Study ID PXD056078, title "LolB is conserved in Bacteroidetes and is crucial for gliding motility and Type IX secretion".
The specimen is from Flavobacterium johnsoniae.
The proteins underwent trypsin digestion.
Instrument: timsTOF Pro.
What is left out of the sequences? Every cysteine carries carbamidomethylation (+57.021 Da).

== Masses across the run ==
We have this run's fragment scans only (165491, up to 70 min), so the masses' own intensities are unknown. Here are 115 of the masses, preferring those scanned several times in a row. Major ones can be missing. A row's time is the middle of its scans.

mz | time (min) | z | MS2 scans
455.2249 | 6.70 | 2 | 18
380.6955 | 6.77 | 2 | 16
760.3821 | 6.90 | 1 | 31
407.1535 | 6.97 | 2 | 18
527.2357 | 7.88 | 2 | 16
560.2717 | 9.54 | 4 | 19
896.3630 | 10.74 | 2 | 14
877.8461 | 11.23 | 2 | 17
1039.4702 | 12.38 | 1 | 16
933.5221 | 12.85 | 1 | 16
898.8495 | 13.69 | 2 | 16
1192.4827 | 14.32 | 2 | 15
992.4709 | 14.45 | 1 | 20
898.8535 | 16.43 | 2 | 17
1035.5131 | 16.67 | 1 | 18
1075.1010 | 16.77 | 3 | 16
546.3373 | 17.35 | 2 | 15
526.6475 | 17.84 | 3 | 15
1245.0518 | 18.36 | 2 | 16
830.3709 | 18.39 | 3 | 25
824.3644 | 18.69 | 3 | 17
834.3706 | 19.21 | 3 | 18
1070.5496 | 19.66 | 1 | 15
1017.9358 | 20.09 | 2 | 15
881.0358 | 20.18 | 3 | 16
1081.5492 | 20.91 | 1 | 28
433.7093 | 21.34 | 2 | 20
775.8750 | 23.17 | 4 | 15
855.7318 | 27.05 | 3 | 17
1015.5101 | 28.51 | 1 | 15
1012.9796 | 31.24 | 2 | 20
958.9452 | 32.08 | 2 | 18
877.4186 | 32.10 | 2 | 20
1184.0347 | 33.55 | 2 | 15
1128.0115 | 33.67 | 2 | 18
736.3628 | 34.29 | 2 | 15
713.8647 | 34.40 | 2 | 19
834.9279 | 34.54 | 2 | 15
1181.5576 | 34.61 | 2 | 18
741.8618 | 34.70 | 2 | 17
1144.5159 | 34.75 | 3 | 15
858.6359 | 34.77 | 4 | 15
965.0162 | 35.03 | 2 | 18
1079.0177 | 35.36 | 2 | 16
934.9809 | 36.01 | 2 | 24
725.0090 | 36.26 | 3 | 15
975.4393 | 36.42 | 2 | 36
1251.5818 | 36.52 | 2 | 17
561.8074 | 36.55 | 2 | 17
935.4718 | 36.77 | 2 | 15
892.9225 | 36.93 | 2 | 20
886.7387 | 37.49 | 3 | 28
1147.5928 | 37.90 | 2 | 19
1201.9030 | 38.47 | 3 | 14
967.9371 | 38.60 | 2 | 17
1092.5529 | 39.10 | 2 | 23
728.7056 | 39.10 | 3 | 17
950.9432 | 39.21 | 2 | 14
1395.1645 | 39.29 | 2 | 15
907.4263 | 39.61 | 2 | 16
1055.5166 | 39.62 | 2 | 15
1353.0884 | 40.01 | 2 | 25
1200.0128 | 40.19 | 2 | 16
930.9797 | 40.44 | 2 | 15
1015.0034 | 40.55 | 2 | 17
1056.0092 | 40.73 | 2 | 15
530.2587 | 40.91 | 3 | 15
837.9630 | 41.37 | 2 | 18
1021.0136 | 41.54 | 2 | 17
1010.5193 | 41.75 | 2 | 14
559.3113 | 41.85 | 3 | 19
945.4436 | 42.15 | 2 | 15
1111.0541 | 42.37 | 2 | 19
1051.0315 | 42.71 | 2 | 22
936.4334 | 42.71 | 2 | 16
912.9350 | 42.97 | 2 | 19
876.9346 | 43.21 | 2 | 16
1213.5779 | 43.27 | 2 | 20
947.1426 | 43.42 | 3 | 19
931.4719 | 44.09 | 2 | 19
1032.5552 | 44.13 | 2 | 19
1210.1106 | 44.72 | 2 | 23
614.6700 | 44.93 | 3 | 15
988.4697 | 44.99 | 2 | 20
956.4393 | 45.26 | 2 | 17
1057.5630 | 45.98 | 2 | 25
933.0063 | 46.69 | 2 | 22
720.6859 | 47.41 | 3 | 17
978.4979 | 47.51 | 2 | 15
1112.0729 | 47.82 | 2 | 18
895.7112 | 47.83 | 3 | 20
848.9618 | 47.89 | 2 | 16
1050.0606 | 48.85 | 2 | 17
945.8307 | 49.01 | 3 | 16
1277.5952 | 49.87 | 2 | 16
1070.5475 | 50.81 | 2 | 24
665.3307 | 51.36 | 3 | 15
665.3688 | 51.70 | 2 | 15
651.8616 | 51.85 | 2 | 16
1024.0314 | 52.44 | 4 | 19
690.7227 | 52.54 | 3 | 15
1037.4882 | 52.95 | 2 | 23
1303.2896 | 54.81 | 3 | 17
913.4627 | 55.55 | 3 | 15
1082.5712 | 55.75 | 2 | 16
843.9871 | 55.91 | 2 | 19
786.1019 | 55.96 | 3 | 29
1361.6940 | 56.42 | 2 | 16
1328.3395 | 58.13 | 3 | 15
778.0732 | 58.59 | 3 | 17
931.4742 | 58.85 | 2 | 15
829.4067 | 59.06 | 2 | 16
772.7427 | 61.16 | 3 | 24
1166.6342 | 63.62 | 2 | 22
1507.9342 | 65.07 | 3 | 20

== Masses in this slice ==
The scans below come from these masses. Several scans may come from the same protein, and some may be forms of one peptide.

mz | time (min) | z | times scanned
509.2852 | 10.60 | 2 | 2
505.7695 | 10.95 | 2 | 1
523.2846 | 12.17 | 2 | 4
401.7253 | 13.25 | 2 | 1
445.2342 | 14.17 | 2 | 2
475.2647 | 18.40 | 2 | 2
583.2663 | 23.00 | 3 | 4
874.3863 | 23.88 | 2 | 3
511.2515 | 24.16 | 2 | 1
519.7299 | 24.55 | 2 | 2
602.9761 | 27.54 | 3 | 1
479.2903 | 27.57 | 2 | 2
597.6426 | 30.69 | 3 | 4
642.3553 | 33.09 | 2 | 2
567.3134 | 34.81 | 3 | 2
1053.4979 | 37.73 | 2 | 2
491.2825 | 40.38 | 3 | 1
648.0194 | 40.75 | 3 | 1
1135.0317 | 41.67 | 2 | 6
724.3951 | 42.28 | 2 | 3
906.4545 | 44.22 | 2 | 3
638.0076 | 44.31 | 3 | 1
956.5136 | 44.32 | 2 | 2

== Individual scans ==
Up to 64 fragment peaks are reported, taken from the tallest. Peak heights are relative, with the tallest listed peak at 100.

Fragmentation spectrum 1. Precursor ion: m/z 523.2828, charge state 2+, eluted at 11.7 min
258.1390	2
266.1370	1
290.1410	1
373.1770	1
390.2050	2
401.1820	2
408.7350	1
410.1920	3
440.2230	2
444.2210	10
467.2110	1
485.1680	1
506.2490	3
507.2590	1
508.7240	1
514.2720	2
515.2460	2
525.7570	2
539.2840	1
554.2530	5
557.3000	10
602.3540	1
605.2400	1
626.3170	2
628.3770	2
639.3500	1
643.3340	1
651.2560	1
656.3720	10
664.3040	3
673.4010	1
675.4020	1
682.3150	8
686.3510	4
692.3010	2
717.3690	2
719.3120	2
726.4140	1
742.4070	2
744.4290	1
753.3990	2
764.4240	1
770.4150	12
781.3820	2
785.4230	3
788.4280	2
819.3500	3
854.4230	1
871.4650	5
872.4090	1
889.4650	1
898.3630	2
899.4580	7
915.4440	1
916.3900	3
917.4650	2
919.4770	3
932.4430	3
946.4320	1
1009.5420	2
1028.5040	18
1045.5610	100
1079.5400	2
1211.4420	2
Sequences that fit:
* RTADLVNEK [99%]
Protein: DNA gyrase subunit A (gyrA, A5FGR8)
Assigned peaks: parent (1045.5610) | b7 (770.4150) | b5 (557.3000) | b6 (656.3720) | b4 (444.2210) | b8 (899.4580) | y8-H2O (871.4650) | a6 (628.3770) | y7 (788.4280) | y6 (717.3690) | y3 (390.2050) | b7-NH3 (753.3990) | parent-H2O++ (514.2720) | y8 (889.4650) | y5 (602.3540) | b6-NH3 (639.3500) | y3-NH3 (373.1770) | b5-H2O (539.2840)

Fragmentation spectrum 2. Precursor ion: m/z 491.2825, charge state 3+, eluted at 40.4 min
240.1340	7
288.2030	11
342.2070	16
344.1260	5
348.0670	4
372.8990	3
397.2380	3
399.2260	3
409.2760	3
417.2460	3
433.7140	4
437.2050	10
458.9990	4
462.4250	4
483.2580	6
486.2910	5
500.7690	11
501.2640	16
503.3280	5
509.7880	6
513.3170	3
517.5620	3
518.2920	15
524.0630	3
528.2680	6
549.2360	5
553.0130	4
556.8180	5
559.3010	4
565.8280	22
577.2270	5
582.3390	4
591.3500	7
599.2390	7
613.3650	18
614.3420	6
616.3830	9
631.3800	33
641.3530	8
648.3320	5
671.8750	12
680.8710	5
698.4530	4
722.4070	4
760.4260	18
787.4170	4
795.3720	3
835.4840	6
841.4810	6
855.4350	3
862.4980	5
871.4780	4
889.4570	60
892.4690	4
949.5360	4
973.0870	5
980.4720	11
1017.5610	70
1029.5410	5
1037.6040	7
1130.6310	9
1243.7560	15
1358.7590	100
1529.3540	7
Sequences that fit:
* IDLIKEELTEIR [99%]
Protein: DNA gyrase subunit A (gyrA, A5FGR8)
Assigned peaks: y11 (1358.7590) | y8 (1017.5610) | y7 (889.4570) | y5 (631.3800) | y9++ (565.8280) | y6 (760.4260) | y5-H2O (613.3650) | y4-NH3 (501.2640) | b3 (342.2070) | y4 (518.2920) | y8-NH3++ (500.7690) | y2 (288.2030) | y9 (1130.6310) | b9-H2O (1037.6040) | y5-NH3 (614.3420) | b7 (841.4810) | y9-H2O++ (556.8180) | y3 (417.2460)

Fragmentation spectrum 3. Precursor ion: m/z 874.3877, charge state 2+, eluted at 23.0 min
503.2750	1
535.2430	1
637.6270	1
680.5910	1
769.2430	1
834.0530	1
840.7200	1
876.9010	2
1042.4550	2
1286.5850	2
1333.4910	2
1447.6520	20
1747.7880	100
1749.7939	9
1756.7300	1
Sequences that fit:
* YHPHGDTSVYDAMVR [60%]
Protein: DNA gyrase subunit A (gyrA, A5FGR8), if the peptide is right
Assigned peaks: parent (1747.7880) | y13 (1447.6520) | b4 (535.2430)

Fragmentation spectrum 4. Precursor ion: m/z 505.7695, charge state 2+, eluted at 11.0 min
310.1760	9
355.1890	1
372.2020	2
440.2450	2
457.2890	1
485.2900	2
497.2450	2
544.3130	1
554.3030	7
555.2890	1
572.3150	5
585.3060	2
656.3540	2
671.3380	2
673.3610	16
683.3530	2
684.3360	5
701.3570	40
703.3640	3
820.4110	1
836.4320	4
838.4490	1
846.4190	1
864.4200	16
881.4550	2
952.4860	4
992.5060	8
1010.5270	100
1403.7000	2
Sequences that fit:
* RTNLSEYK [99%]
Protein: DNA gyrase subunit A (gyrA, A5FGR8)
Assigned peaks: parent (1010.5270) | b6 (701.3570) | b7 (864.4200) | a6 (673.3610) | y2 (310.1760) | b5-H2O (554.3030) | b5 (572.3150) | b6-NH3 (684.3360) | b6-H2O (683.3530) | b3 (372.2020) | b5-NH3 (555.2890)

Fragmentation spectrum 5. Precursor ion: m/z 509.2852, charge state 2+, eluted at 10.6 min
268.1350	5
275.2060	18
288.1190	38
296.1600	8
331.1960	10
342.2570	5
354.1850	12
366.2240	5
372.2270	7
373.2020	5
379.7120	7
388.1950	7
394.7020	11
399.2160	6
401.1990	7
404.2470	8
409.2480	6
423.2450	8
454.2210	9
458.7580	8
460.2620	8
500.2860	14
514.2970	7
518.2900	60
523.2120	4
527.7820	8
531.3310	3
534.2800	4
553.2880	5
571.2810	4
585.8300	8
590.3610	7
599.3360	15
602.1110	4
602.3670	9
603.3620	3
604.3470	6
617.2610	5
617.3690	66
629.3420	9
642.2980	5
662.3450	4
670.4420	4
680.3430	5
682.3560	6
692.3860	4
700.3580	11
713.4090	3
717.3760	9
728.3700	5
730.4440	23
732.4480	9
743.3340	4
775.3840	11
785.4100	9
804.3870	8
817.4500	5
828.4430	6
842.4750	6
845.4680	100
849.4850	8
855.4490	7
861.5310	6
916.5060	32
Sequences that fit:
* TADLVNEKK [99%]
Protein: DNA gyrase subunit A (gyrA, A5FGR8)
Assigned peaks: y7 (845.4680) | y5 (617.3690) | y4 (518.2900) | b3 (288.1190) | y8 (916.5060) | y6 (730.4440) | y2 (275.2060) | y8++ (458.7580) | y7++ (423.2450) | y3 (404.2470) | b4 (401.1990) | y7-NH3 (828.4430) | y6-NH3 (713.4090)

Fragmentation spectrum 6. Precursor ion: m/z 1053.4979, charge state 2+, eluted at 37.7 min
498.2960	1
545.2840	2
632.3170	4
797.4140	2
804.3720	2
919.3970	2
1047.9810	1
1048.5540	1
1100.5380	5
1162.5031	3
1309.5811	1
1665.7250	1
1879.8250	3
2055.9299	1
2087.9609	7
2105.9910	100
Sequences that fit:
* LLVDGQGNFGSVDGDSPAAMR [90%]
Protein: DNA gyrase subunit A (gyrA, A5FGR8)
Assigned peaks: parent (2105.9910) | y6 (632.3170) | y12 (1162.5031) | y19 (1879.8250) | y9 (919.3970) | y5 (545.2840) | b8 (797.4140) | y8 (804.3720) | y13 (1309.5811) | y17 (1665.7250) | b5 (498.2960)

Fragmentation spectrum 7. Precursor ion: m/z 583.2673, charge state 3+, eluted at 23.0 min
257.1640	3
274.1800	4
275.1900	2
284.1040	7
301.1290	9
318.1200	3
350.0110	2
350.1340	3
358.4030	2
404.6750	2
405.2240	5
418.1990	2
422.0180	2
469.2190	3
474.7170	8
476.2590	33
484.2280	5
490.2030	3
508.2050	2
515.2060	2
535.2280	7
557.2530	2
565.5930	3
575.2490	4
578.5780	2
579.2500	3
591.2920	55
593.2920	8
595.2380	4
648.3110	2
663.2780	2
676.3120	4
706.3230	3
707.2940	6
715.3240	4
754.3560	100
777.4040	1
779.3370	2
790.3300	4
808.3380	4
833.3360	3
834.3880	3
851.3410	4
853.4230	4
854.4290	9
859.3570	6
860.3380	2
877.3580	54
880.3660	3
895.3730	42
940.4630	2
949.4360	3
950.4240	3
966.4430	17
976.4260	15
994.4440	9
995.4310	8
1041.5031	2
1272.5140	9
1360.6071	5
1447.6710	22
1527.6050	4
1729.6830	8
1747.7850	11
Sequences that fit:
* YHPHGDTSVYDAMVR [99%]
Protein: DNA gyrase subunit A (gyrA, A5FGR8)
Assigned peaks: y6 (754.3560) | y5 (591.2920) | b8-H2O (877.3580) | b8 (895.3730) | y4 (476.2590) | y13 (1447.6710) | a9 (966.4430) | b9-H2O (976.4260) | parent (1747.7850) | b2 (301.1290) | b9 (994.4440) | b11 (1272.5140) | b6 (707.2940) | y3 (405.2240) | y7 (853.4230) | y13-H2O++ (715.3240) | b7 (808.3380) | b7-H2O (790.3300) | b10++ (579.2500) | YDA internal (350.1340) | y2-NH3 (257.1640) | b7++ (404.6750) | y9 (1041.5031) | y8 (940.4630) | b12-H2O++ (663.2780)

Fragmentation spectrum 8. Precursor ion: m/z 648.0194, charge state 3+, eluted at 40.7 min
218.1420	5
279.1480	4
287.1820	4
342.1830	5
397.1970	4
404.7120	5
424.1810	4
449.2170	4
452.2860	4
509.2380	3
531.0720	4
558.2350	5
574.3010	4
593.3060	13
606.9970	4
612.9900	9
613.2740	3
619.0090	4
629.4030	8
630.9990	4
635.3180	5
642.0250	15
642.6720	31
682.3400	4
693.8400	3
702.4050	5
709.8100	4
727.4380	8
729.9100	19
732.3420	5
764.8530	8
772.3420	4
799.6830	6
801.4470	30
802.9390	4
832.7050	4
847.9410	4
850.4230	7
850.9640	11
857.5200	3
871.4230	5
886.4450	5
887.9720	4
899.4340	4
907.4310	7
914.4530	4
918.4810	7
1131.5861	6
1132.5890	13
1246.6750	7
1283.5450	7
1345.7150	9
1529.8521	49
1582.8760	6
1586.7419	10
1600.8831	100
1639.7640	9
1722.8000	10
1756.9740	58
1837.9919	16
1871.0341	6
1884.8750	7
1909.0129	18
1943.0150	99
Sequences that fit:
* ANGVAAITIKEGDELLEAK [99%]
Protein: DNA gyrase subunit A (gyrA, A5FGR8)
Assigned peaks: y15 (1600.8831) | y17 (1756.9740) | y14 (1529.8521) | y13++ (729.9100) | parent-H2O+++ (642.0250) | y12 (1345.7150) | y15-H2O (1582.8760) | y18 (1871.0341) | y10 (1131.5861) | y6 (702.4050) | b4 (342.1830) | y5++ (287.1820)

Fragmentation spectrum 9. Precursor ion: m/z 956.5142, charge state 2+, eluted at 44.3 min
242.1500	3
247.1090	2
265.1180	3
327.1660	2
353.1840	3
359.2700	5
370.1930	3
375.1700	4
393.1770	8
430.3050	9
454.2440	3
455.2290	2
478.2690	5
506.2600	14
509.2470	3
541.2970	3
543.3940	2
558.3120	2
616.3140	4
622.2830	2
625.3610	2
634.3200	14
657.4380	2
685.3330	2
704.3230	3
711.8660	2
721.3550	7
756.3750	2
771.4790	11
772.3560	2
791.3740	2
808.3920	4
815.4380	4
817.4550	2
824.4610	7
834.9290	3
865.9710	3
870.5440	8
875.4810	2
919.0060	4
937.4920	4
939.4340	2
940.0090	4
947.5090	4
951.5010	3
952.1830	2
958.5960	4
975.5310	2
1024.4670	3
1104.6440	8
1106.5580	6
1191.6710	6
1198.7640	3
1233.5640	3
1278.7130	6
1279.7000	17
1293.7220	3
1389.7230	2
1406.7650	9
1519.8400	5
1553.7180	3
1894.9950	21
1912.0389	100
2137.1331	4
Sequences that fit:
* YTQLQSSFSVNNIALVK [99%]
Protein: DNA gyrase subunit A (gyrA, A5FGR8)
Assigned peaks: b4 (506.2600) | b5 (634.3200) | y7 (771.4790) | y4 (430.3050) | y13 (1406.7650) | b3 (393.1770) | y10 (1104.6440) | y8 (870.5440) | y15++ (824.4610) | b6 (721.3550) | y12 (1278.7130) | y11 (1191.6710) | a4 (478.2690) | y3 (359.2700) | y14 (1519.8400) | b7 (808.3920) | parent-H2O++ (947.5090) | b3-H2O (375.1700) | y15-H2O++ (815.4380) | b5-H2O (616.3140) | b9-H2O (1024.4670) | b2 (265.1180) | y16-H2O++ (865.9710) | b6-NH3 (704.3230) | y13-NH3 (1389.7230) | y5 (543.3940) | b2-H2O (247.1090) | y6 (657.4380)

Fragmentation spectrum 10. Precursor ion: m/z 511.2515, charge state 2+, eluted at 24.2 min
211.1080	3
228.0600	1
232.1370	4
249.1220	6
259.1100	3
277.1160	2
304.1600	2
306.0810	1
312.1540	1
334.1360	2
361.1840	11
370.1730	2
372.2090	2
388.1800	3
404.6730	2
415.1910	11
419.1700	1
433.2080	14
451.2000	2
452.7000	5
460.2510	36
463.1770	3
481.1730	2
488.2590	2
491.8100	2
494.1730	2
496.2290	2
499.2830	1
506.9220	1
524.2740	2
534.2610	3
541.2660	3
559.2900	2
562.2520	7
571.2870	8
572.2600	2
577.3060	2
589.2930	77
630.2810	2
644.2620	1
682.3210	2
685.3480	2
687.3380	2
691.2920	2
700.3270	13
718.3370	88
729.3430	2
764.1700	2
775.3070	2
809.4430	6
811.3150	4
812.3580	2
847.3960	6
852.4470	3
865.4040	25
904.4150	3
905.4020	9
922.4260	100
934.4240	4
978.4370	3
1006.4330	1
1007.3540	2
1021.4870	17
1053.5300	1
Sequences that fit:
* VGFEEVEGR [99%]
Protein: DNA gyrase subunit A (gyrA, A5FGR8)
Assigned peaks: y8 (922.4260) | y6 (718.3370) | y5 (589.2930) | y4 (460.2510) | y7 (865.4040) | b4 (433.2080) | y6-H2O (700.3270) | y3 (361.1840) | y8-NH3 (905.4020) | y5-H2O (571.2870) | b5 (562.2520) | FE-CO internal (249.1220) | y2 (232.1370) | y8-H2O (904.4150) | FE-H2O internal (259.1100) | FE internal (277.1160)

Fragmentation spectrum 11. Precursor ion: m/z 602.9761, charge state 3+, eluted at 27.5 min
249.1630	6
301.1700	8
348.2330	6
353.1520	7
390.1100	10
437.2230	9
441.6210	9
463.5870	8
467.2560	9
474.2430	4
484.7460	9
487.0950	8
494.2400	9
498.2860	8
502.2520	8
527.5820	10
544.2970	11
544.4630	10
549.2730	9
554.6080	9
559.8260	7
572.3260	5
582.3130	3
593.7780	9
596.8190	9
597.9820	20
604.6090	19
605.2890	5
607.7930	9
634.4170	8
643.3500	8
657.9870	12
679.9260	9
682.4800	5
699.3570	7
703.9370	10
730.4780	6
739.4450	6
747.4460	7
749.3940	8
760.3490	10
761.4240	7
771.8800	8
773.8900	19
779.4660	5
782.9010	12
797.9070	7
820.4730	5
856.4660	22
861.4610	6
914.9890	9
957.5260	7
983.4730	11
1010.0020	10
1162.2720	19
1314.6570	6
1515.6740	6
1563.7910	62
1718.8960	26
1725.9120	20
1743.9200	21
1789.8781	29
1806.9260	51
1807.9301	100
Sequences that fit:
* DKDYINTHNLVM(ox)VTK [90%]
Protein: DNA gyrase subunit A (gyrA, A5FGR8)
Assigned peaks: parent isotope (1807.9301) | y13 (1563.7910) | parent (1806.9260) | y13-NH3++ (773.8900) | b10++ (607.7930) | b8++ (494.2400) | b13-NH3++ (771.8800) | y11++ (643.3500) | y8 (957.5260) | y7 (820.4730)

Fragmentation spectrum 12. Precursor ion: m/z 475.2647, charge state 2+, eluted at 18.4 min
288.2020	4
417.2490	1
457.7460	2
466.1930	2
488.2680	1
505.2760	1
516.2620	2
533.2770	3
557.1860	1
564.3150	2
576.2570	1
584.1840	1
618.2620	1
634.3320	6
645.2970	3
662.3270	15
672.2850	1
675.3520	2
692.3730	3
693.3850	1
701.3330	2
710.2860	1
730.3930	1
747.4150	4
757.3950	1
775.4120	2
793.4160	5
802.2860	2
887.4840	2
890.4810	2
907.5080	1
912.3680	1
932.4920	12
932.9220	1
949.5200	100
Sequences that fit:
* RTQFELR [99%]
Protein: DNA gyrase subunit A (gyrA, A5FGR8)
Assigned peaks: parent (949.5200) | b5 (662.3270) | a5 (634.3320) | y6 (793.4160) | y2 (288.2020) | a6 (747.4150) | b5-NH3 (645.2970) | b4 (533.2770) | y5 (692.3730) | y4 (564.3150) | b6 (775.4120) | y5-NH3 (675.3520) | b4-NH3 (516.2620) | y3 (417.2490) | b6-H2O (757.3950)

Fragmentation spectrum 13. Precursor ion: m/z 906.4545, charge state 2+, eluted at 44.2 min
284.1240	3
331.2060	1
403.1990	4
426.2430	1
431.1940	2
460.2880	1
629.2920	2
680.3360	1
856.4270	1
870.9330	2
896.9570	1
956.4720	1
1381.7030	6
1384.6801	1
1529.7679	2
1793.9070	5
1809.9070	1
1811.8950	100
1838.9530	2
Sequences that fit:
* APDFPTGGIIYGYEGVR [90%]
Protein: DNA gyrase subunit A (gyrA, A5FGR8)
Assigned peaks: parent (1811.8950) | y13 (1381.7030) | a4 (403.1990) | b3 (284.1240) | b6 (629.2920) | b4 (431.1940) | y16++ (870.9330) | y8 (956.4720) | y3 (331.2060) | b9 (856.4270) | y6 (680.3360)

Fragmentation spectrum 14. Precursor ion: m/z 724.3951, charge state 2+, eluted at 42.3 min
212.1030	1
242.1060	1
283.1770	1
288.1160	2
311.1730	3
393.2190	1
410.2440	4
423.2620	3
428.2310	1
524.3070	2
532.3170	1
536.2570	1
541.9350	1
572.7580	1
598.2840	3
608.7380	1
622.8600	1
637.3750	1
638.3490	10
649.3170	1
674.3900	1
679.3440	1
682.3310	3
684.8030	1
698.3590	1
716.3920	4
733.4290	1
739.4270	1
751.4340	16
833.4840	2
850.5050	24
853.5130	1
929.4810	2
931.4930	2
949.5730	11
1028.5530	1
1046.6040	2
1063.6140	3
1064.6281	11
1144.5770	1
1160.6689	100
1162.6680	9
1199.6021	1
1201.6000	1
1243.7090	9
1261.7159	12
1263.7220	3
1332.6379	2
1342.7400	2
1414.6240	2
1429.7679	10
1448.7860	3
Sequences that fit:
* DATPNVVLNTLYK [99%]
Protein: DNA gyrase subunit A (gyrA, A5FGR8)
Assigned peaks: y10 (1160.6689) | y7 (850.5050) | y6 (751.4340) | y11 (1261.7159) | y8 (949.5730) | y5 (638.3490) | y11-H2O (1243.7090) | b6 (598.2840) | y3 (423.2620) | PNV internal (311.1730) | y9 (1063.6140) | y7-NH3 (833.4840) | b3 (288.1160) | y4 (524.3070) | PN internal (212.1030) | b7-H2O (679.3440) | y6-H2O (733.4290) | y9++ (532.3170)

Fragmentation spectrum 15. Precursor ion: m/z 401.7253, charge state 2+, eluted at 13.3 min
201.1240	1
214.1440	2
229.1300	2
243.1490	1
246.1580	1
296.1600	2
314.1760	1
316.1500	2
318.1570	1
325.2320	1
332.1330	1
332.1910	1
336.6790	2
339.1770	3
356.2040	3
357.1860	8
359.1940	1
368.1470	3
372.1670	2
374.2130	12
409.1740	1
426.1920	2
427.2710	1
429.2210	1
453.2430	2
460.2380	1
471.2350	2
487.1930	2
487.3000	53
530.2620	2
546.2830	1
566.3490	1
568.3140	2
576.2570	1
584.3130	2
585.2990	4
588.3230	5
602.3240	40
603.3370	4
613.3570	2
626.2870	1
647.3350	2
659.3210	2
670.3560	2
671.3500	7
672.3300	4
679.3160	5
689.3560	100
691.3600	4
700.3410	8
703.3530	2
Sequences that fit:
* LSDIQAR [99%]
Protein: DNA gyrase subunit A (gyrA, A5FGR8)
Assigned peaks: y6 (689.3560) | y4 (487.3000) | y5 (602.3240) | y3 (374.2130) | y3-NH3 (357.1860) | y6-H2O (671.3500) | y6-NH3 (672.3300) | y5-NH3 (585.2990) | y3-H2O (356.2040) | b3 (316.1500) | y2-NH3 (229.1300) | y5-H2O (584.3130) | b2 (201.1240) | y2 (246.1580)

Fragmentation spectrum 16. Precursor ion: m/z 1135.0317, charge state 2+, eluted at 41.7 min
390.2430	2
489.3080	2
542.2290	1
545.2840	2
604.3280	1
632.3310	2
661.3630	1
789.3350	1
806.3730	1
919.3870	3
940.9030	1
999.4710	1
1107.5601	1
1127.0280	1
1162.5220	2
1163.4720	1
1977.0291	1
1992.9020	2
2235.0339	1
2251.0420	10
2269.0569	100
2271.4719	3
Compared with scan 6, the neutral mass is about 163.07 Da heavier. Recurring here: scan 6's y5, y6, y9 and y12. Moved by the same mass: scan 6's b5 to 661.3630 (b6 here).
Sequences that fit:
* YLLVDGQGNFGSVDGDSPAAMR [90%]
Protein: DNA gyrase subunit A (gyrA, A5FGR8)
Assigned peaks: parent (2269.0569) | y9 (919.3870) | y12 (1162.5220) | b4 (489.3080) | y5 (545.2840) | b3 (390.2430) | y6 (632.3310) | y20 (1992.9020) | b5 (604.3280) | b10 (1107.5601) | b6 (661.3630)

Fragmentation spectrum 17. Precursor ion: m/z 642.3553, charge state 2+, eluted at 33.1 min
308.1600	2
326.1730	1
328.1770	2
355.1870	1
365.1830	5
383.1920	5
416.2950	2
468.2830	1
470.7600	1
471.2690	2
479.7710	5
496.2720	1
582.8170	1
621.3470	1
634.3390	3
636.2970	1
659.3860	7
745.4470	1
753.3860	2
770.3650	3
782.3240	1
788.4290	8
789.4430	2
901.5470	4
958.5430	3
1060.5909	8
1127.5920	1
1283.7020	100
Sequences that fit:
* (pyro)-QLTGLEQDKLR [99%]
Protein: DNA gyrase subunit A (gyrA, A5FGR8)
Assigned peaks: parent (1283.7020) | y6 (788.4290) | y5 (659.3860) | y8++ (479.7710) | b4 (383.1920) | b4-H2O (365.1830) | y8 (958.5430) | y3 (416.2950) | b7 (753.3860) | b3-H2O (308.1600) | b5 (496.2720) | b3 (326.1730) | y8-H2O++ (470.7600) | a5 (468.2830)

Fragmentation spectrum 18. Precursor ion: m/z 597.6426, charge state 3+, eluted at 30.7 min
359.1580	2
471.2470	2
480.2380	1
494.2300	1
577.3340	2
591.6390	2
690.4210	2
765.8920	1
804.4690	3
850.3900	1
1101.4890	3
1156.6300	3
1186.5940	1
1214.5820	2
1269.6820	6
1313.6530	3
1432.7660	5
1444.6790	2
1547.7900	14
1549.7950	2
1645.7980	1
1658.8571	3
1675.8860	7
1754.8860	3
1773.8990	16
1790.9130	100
Compared with scan 11, this peptide measures about 16.00 Da lighter. Recurring here: that scan's b8++. Shifted by that mass: scan 11's y7 to 804.4690, y13 to 1547.7900.
Sequences that fit:
* DKDYINTHNLVMVTK [99%]
Protein: DNA gyrase subunit A (gyrA, A5FGR8)
Assigned peaks: parent (1790.9130) | y13 (1547.7900) | y14 (1675.8860) | y11 (1269.6820) | y12 (1432.7660) | y14-NH3 (1658.8571) | y10 (1156.6300) | b9 (1101.4890) | y7 (804.4690) | b11 (1313.6530) | y6 (690.4210) | b12 (1444.6790) | b10 (1214.5820) | b3 (359.1580) | parent-H2O+++ (591.6390) | y5 (577.3340) | b8++ (494.2300) | y13-NH3++ (765.8920) | a10 (1186.5940) | b7 (850.3900)

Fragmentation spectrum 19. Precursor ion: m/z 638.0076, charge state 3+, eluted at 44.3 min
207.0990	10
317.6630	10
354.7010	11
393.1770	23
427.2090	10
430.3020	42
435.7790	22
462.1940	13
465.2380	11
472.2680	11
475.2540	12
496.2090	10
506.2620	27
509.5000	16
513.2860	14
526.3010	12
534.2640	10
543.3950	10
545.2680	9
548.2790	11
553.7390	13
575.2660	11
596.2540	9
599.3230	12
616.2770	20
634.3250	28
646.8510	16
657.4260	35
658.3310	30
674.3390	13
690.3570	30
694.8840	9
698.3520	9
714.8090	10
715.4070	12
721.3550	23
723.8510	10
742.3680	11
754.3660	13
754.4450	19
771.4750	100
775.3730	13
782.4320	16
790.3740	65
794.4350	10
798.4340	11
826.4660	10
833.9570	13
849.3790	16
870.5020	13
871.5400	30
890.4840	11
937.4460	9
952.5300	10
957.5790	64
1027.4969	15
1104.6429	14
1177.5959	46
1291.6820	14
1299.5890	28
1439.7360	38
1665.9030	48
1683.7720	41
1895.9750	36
The same neutral mass as scan 9, in a different charge state and at about the same time. Recurring here: that scan's b4, b5, b6, y4, y5, y6, y7 and y10.
Sequences that fit:
* YTQLQSSFSVNNIALVK [99%]
Protein: DNA gyrase subunit A (gyrA, A5FGR8)
Assigned peaks: y7 (771.4750) | b7-H2O (790.3740) | y9 (957.5790) | y4 (430.3020) | y6 (657.4260) | b5 (634.3250) | b4 (506.2620) | b6 (721.3550) | b3 (393.1770) | y8++ (435.7790) | y7-NH3 (754.4450) | y10 (1104.6429) | y5 (543.3950) | y13-H2O++ (694.8840) | b8-H2O (937.4460)

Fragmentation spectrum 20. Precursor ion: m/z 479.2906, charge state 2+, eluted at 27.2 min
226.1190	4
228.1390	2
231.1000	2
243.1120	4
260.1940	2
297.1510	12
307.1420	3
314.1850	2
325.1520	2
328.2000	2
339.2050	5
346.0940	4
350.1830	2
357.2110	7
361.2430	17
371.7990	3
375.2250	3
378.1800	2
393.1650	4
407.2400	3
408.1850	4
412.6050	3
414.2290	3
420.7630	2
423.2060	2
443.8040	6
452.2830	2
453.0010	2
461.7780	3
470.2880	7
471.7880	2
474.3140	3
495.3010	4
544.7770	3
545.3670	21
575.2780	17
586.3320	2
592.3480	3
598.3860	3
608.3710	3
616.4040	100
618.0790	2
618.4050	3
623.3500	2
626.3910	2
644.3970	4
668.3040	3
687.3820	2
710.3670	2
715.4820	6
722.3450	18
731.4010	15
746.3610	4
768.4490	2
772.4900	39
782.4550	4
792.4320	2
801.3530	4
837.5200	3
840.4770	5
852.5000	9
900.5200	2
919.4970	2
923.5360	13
Compared with scan 8, this peptide measures about 984.47 Da lighter. Moved by the same mass: scan 8's y12 to 361.2430 (y3 here), y15 to 616.4040 (y6 here), y17 to 772.4900 (y8 here).
Sequences that fit:
* ANGVAAITIK [99%]
Protein: DNA gyrase subunit A (gyrA, A5FGR8)
Assigned peaks: y6 (616.4040) | y8 (772.4900) | y5 (545.3670) | y3 (361.2430) | AAIT internal (357.2110) | parent-H2O++ (470.2880) | y7 (715.4820) | b3 (243.1120) | y6-H2O (598.3860) | b4-NH3 (325.1520) | y2 (260.1940)

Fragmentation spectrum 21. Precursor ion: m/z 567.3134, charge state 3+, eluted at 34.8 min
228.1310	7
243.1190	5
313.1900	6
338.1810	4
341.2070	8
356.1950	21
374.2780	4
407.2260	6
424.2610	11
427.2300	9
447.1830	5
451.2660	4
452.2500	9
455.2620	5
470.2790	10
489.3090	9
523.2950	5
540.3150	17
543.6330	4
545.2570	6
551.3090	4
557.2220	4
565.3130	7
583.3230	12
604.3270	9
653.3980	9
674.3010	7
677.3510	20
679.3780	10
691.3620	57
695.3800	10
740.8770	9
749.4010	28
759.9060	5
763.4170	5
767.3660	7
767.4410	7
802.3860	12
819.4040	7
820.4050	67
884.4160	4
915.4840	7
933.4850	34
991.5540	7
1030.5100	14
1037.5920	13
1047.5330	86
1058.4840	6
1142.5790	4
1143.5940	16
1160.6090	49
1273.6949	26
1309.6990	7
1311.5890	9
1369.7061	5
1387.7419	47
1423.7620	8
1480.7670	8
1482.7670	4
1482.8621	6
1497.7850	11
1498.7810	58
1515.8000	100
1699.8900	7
Sequences that fit:
* AIQNLINIESDDKVK [99%]
Protein: DNA gyrase subunit A (gyrA, A5FGR8)
Assigned peaks: y13 (1515.8000) | y9 (1047.5330) | y7 (820.4050) | y13-NH3 (1498.7810) | y6 (691.3620) | y10 (1160.6090) | y12 (1387.7419) | y8 (933.4850) | y13-H2O++ (749.4010) | y11 (1273.6949) | IQN internal (356.1950) | b5 (540.3150) | y10-NH3 (1143.5940) | y9-NH3 (1030.5100) | y7-H2O (802.3860) | y13-H2O (1497.7850) | y4 (489.3090) | b4 (427.2300) | b6 (653.3980) | y5 (604.3270) | b7 (767.4410) | b9-H2O (991.5540) | y8-H2O (915.4840) | b3 (313.1900) | NLIN internal (455.2620) | y14+++ (543.6330) | y3 (374.2780)

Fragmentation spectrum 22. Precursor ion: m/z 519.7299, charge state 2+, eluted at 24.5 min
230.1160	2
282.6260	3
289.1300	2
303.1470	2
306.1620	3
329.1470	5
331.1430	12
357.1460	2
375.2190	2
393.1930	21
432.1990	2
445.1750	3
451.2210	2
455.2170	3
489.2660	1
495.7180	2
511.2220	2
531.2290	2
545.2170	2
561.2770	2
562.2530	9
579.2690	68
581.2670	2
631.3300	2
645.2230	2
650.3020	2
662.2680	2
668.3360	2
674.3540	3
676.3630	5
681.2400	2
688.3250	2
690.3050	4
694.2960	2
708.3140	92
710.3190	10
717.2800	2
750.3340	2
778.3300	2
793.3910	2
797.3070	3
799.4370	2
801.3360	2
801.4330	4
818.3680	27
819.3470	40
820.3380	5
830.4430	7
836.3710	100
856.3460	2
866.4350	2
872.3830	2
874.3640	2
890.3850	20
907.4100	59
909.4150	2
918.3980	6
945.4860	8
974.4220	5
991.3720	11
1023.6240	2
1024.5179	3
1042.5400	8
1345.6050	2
Sequences that fit:
* MAQEWSMR [99%]
Protein: DNA gyrase subunit A (gyrA, A5FGR8)
Assigned peaks: y6 (836.3710) | y5 (708.3140) | y4 (579.2690) | y7 (907.4100) | y6-NH3 (819.3470) | y6-H2O (818.3680) | y3 (393.1930) | y7-NH3 (890.3850) | b3 (331.1430) | y4-NH3 (562.2530) | AQE internal (329.1470) | y5-H2O (690.3050) | y2 (306.1620) | y2-NH3 (289.1300) | parent-NH3++ (511.2220) | a3 (303.1470)

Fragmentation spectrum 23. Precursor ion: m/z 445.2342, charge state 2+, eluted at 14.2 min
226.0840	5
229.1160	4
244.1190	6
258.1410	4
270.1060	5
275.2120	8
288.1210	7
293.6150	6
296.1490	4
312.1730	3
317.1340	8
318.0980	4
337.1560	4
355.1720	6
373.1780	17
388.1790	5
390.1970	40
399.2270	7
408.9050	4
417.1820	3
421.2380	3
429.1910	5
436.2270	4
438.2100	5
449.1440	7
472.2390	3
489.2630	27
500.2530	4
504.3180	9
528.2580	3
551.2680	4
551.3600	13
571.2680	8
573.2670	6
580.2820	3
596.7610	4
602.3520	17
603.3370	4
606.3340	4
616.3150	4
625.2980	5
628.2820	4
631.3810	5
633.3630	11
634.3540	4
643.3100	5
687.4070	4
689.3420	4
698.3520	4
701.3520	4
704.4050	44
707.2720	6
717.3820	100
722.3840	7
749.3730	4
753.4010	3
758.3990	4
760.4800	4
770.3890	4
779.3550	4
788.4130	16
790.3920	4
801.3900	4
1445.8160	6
Compared with scan 5, this peptide measures about 128.10 Da lighter. The peaks in common include scan 5's b3. Shifted by that mass: scan 5's y4 to 390.1970 (y3 here), y5 to 489.2630 (y4 here), y6 to 602.3520 (y5 here), y7 to 717.3820 (y6 here), y8 to 788.4130 (y7 here).
Sequences that fit:
* TADLVNEK [99%]
Protein: DNA gyrase subunit A (gyrA, A5FGR8)
Assigned peaks: y6 (717.3820) | y3 (390.1970) | y4 (489.2630) | y3-NH3 (373.1780) | y5 (602.3520) | y7 (788.4130) | ADLV internal (399.2270) | b3 (288.1210) | b3-H2O (270.1060) | parent-H2O++ (436.2270) | DL internal (229.1160) | y7-H2O (770.3890) | y2-H2O (258.1410) | y4-NH3 (472.2390)

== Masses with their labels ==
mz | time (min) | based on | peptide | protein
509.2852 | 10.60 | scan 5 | TADLVNEKK | gyrA
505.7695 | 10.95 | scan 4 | RTNLSEYK | gyrA
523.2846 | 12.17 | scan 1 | RTADLVNEK | gyrA
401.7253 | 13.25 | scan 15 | LSDIQAR | gyrA
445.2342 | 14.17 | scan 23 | TADLVNEK | gyrA
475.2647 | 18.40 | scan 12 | RTQFELR | gyrA
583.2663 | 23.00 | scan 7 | YHPHGDTSVYDAMVR | gyrA
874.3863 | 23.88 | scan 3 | YHPHGDTSVYDAMVR (uncertain) | gyrA, if the peptide is right
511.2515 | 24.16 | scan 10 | VGFEEVEGR | gyrA
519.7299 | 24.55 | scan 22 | MAQEWSMR | gyrA
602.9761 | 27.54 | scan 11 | DKDYINTHNLVM(ox)VTK | gyrA
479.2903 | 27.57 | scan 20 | ANGVAAITIK | gyrA
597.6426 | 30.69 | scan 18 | DKDYINTHNLVMVTK | gyrA
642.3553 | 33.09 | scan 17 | (pyro)-QLTGLEQDKLR | gyrA
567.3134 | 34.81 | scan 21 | AIQNLINIESDDKVK | gyrA
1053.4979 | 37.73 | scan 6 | LLVDGQGNFGSVDGDSPAAMR | gyrA
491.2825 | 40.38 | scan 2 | IDLIKEELTEIR | gyrA
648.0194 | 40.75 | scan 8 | ANGVAAITIKEGDELLEAK | gyrA
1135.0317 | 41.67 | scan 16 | YLLVDGQGNFGSVDGDSPAAMR | gyrA
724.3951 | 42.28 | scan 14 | DATPNVVLNTLYK | gyrA
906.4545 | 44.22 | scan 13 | APDFPTGGIIYGYEGVR | gyrA
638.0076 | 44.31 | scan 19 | YTQLQSSFSVNNIALVK | gyrA
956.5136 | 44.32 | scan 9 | YTQLQSSFSVNNIALVK | gyrA

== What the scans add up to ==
- Scans 1, 2, 4, 5, 6, 7, 8, 9, 10, 11, 12, 13, 14, 15, 16, 17, 18, 19, 20, 21, 22 and 23: 20 peptides of DNA gyrase subunit A (gyrA, A5FGR8). These scans cover residues 76-120, 213-229, 245-253, 273-282, 307-336, 362-368, 413-419, 428-438, 462-473, 514-521, 581-595, 605-619 and 636-654 of its 879 residues. Scan 3 may belong here too.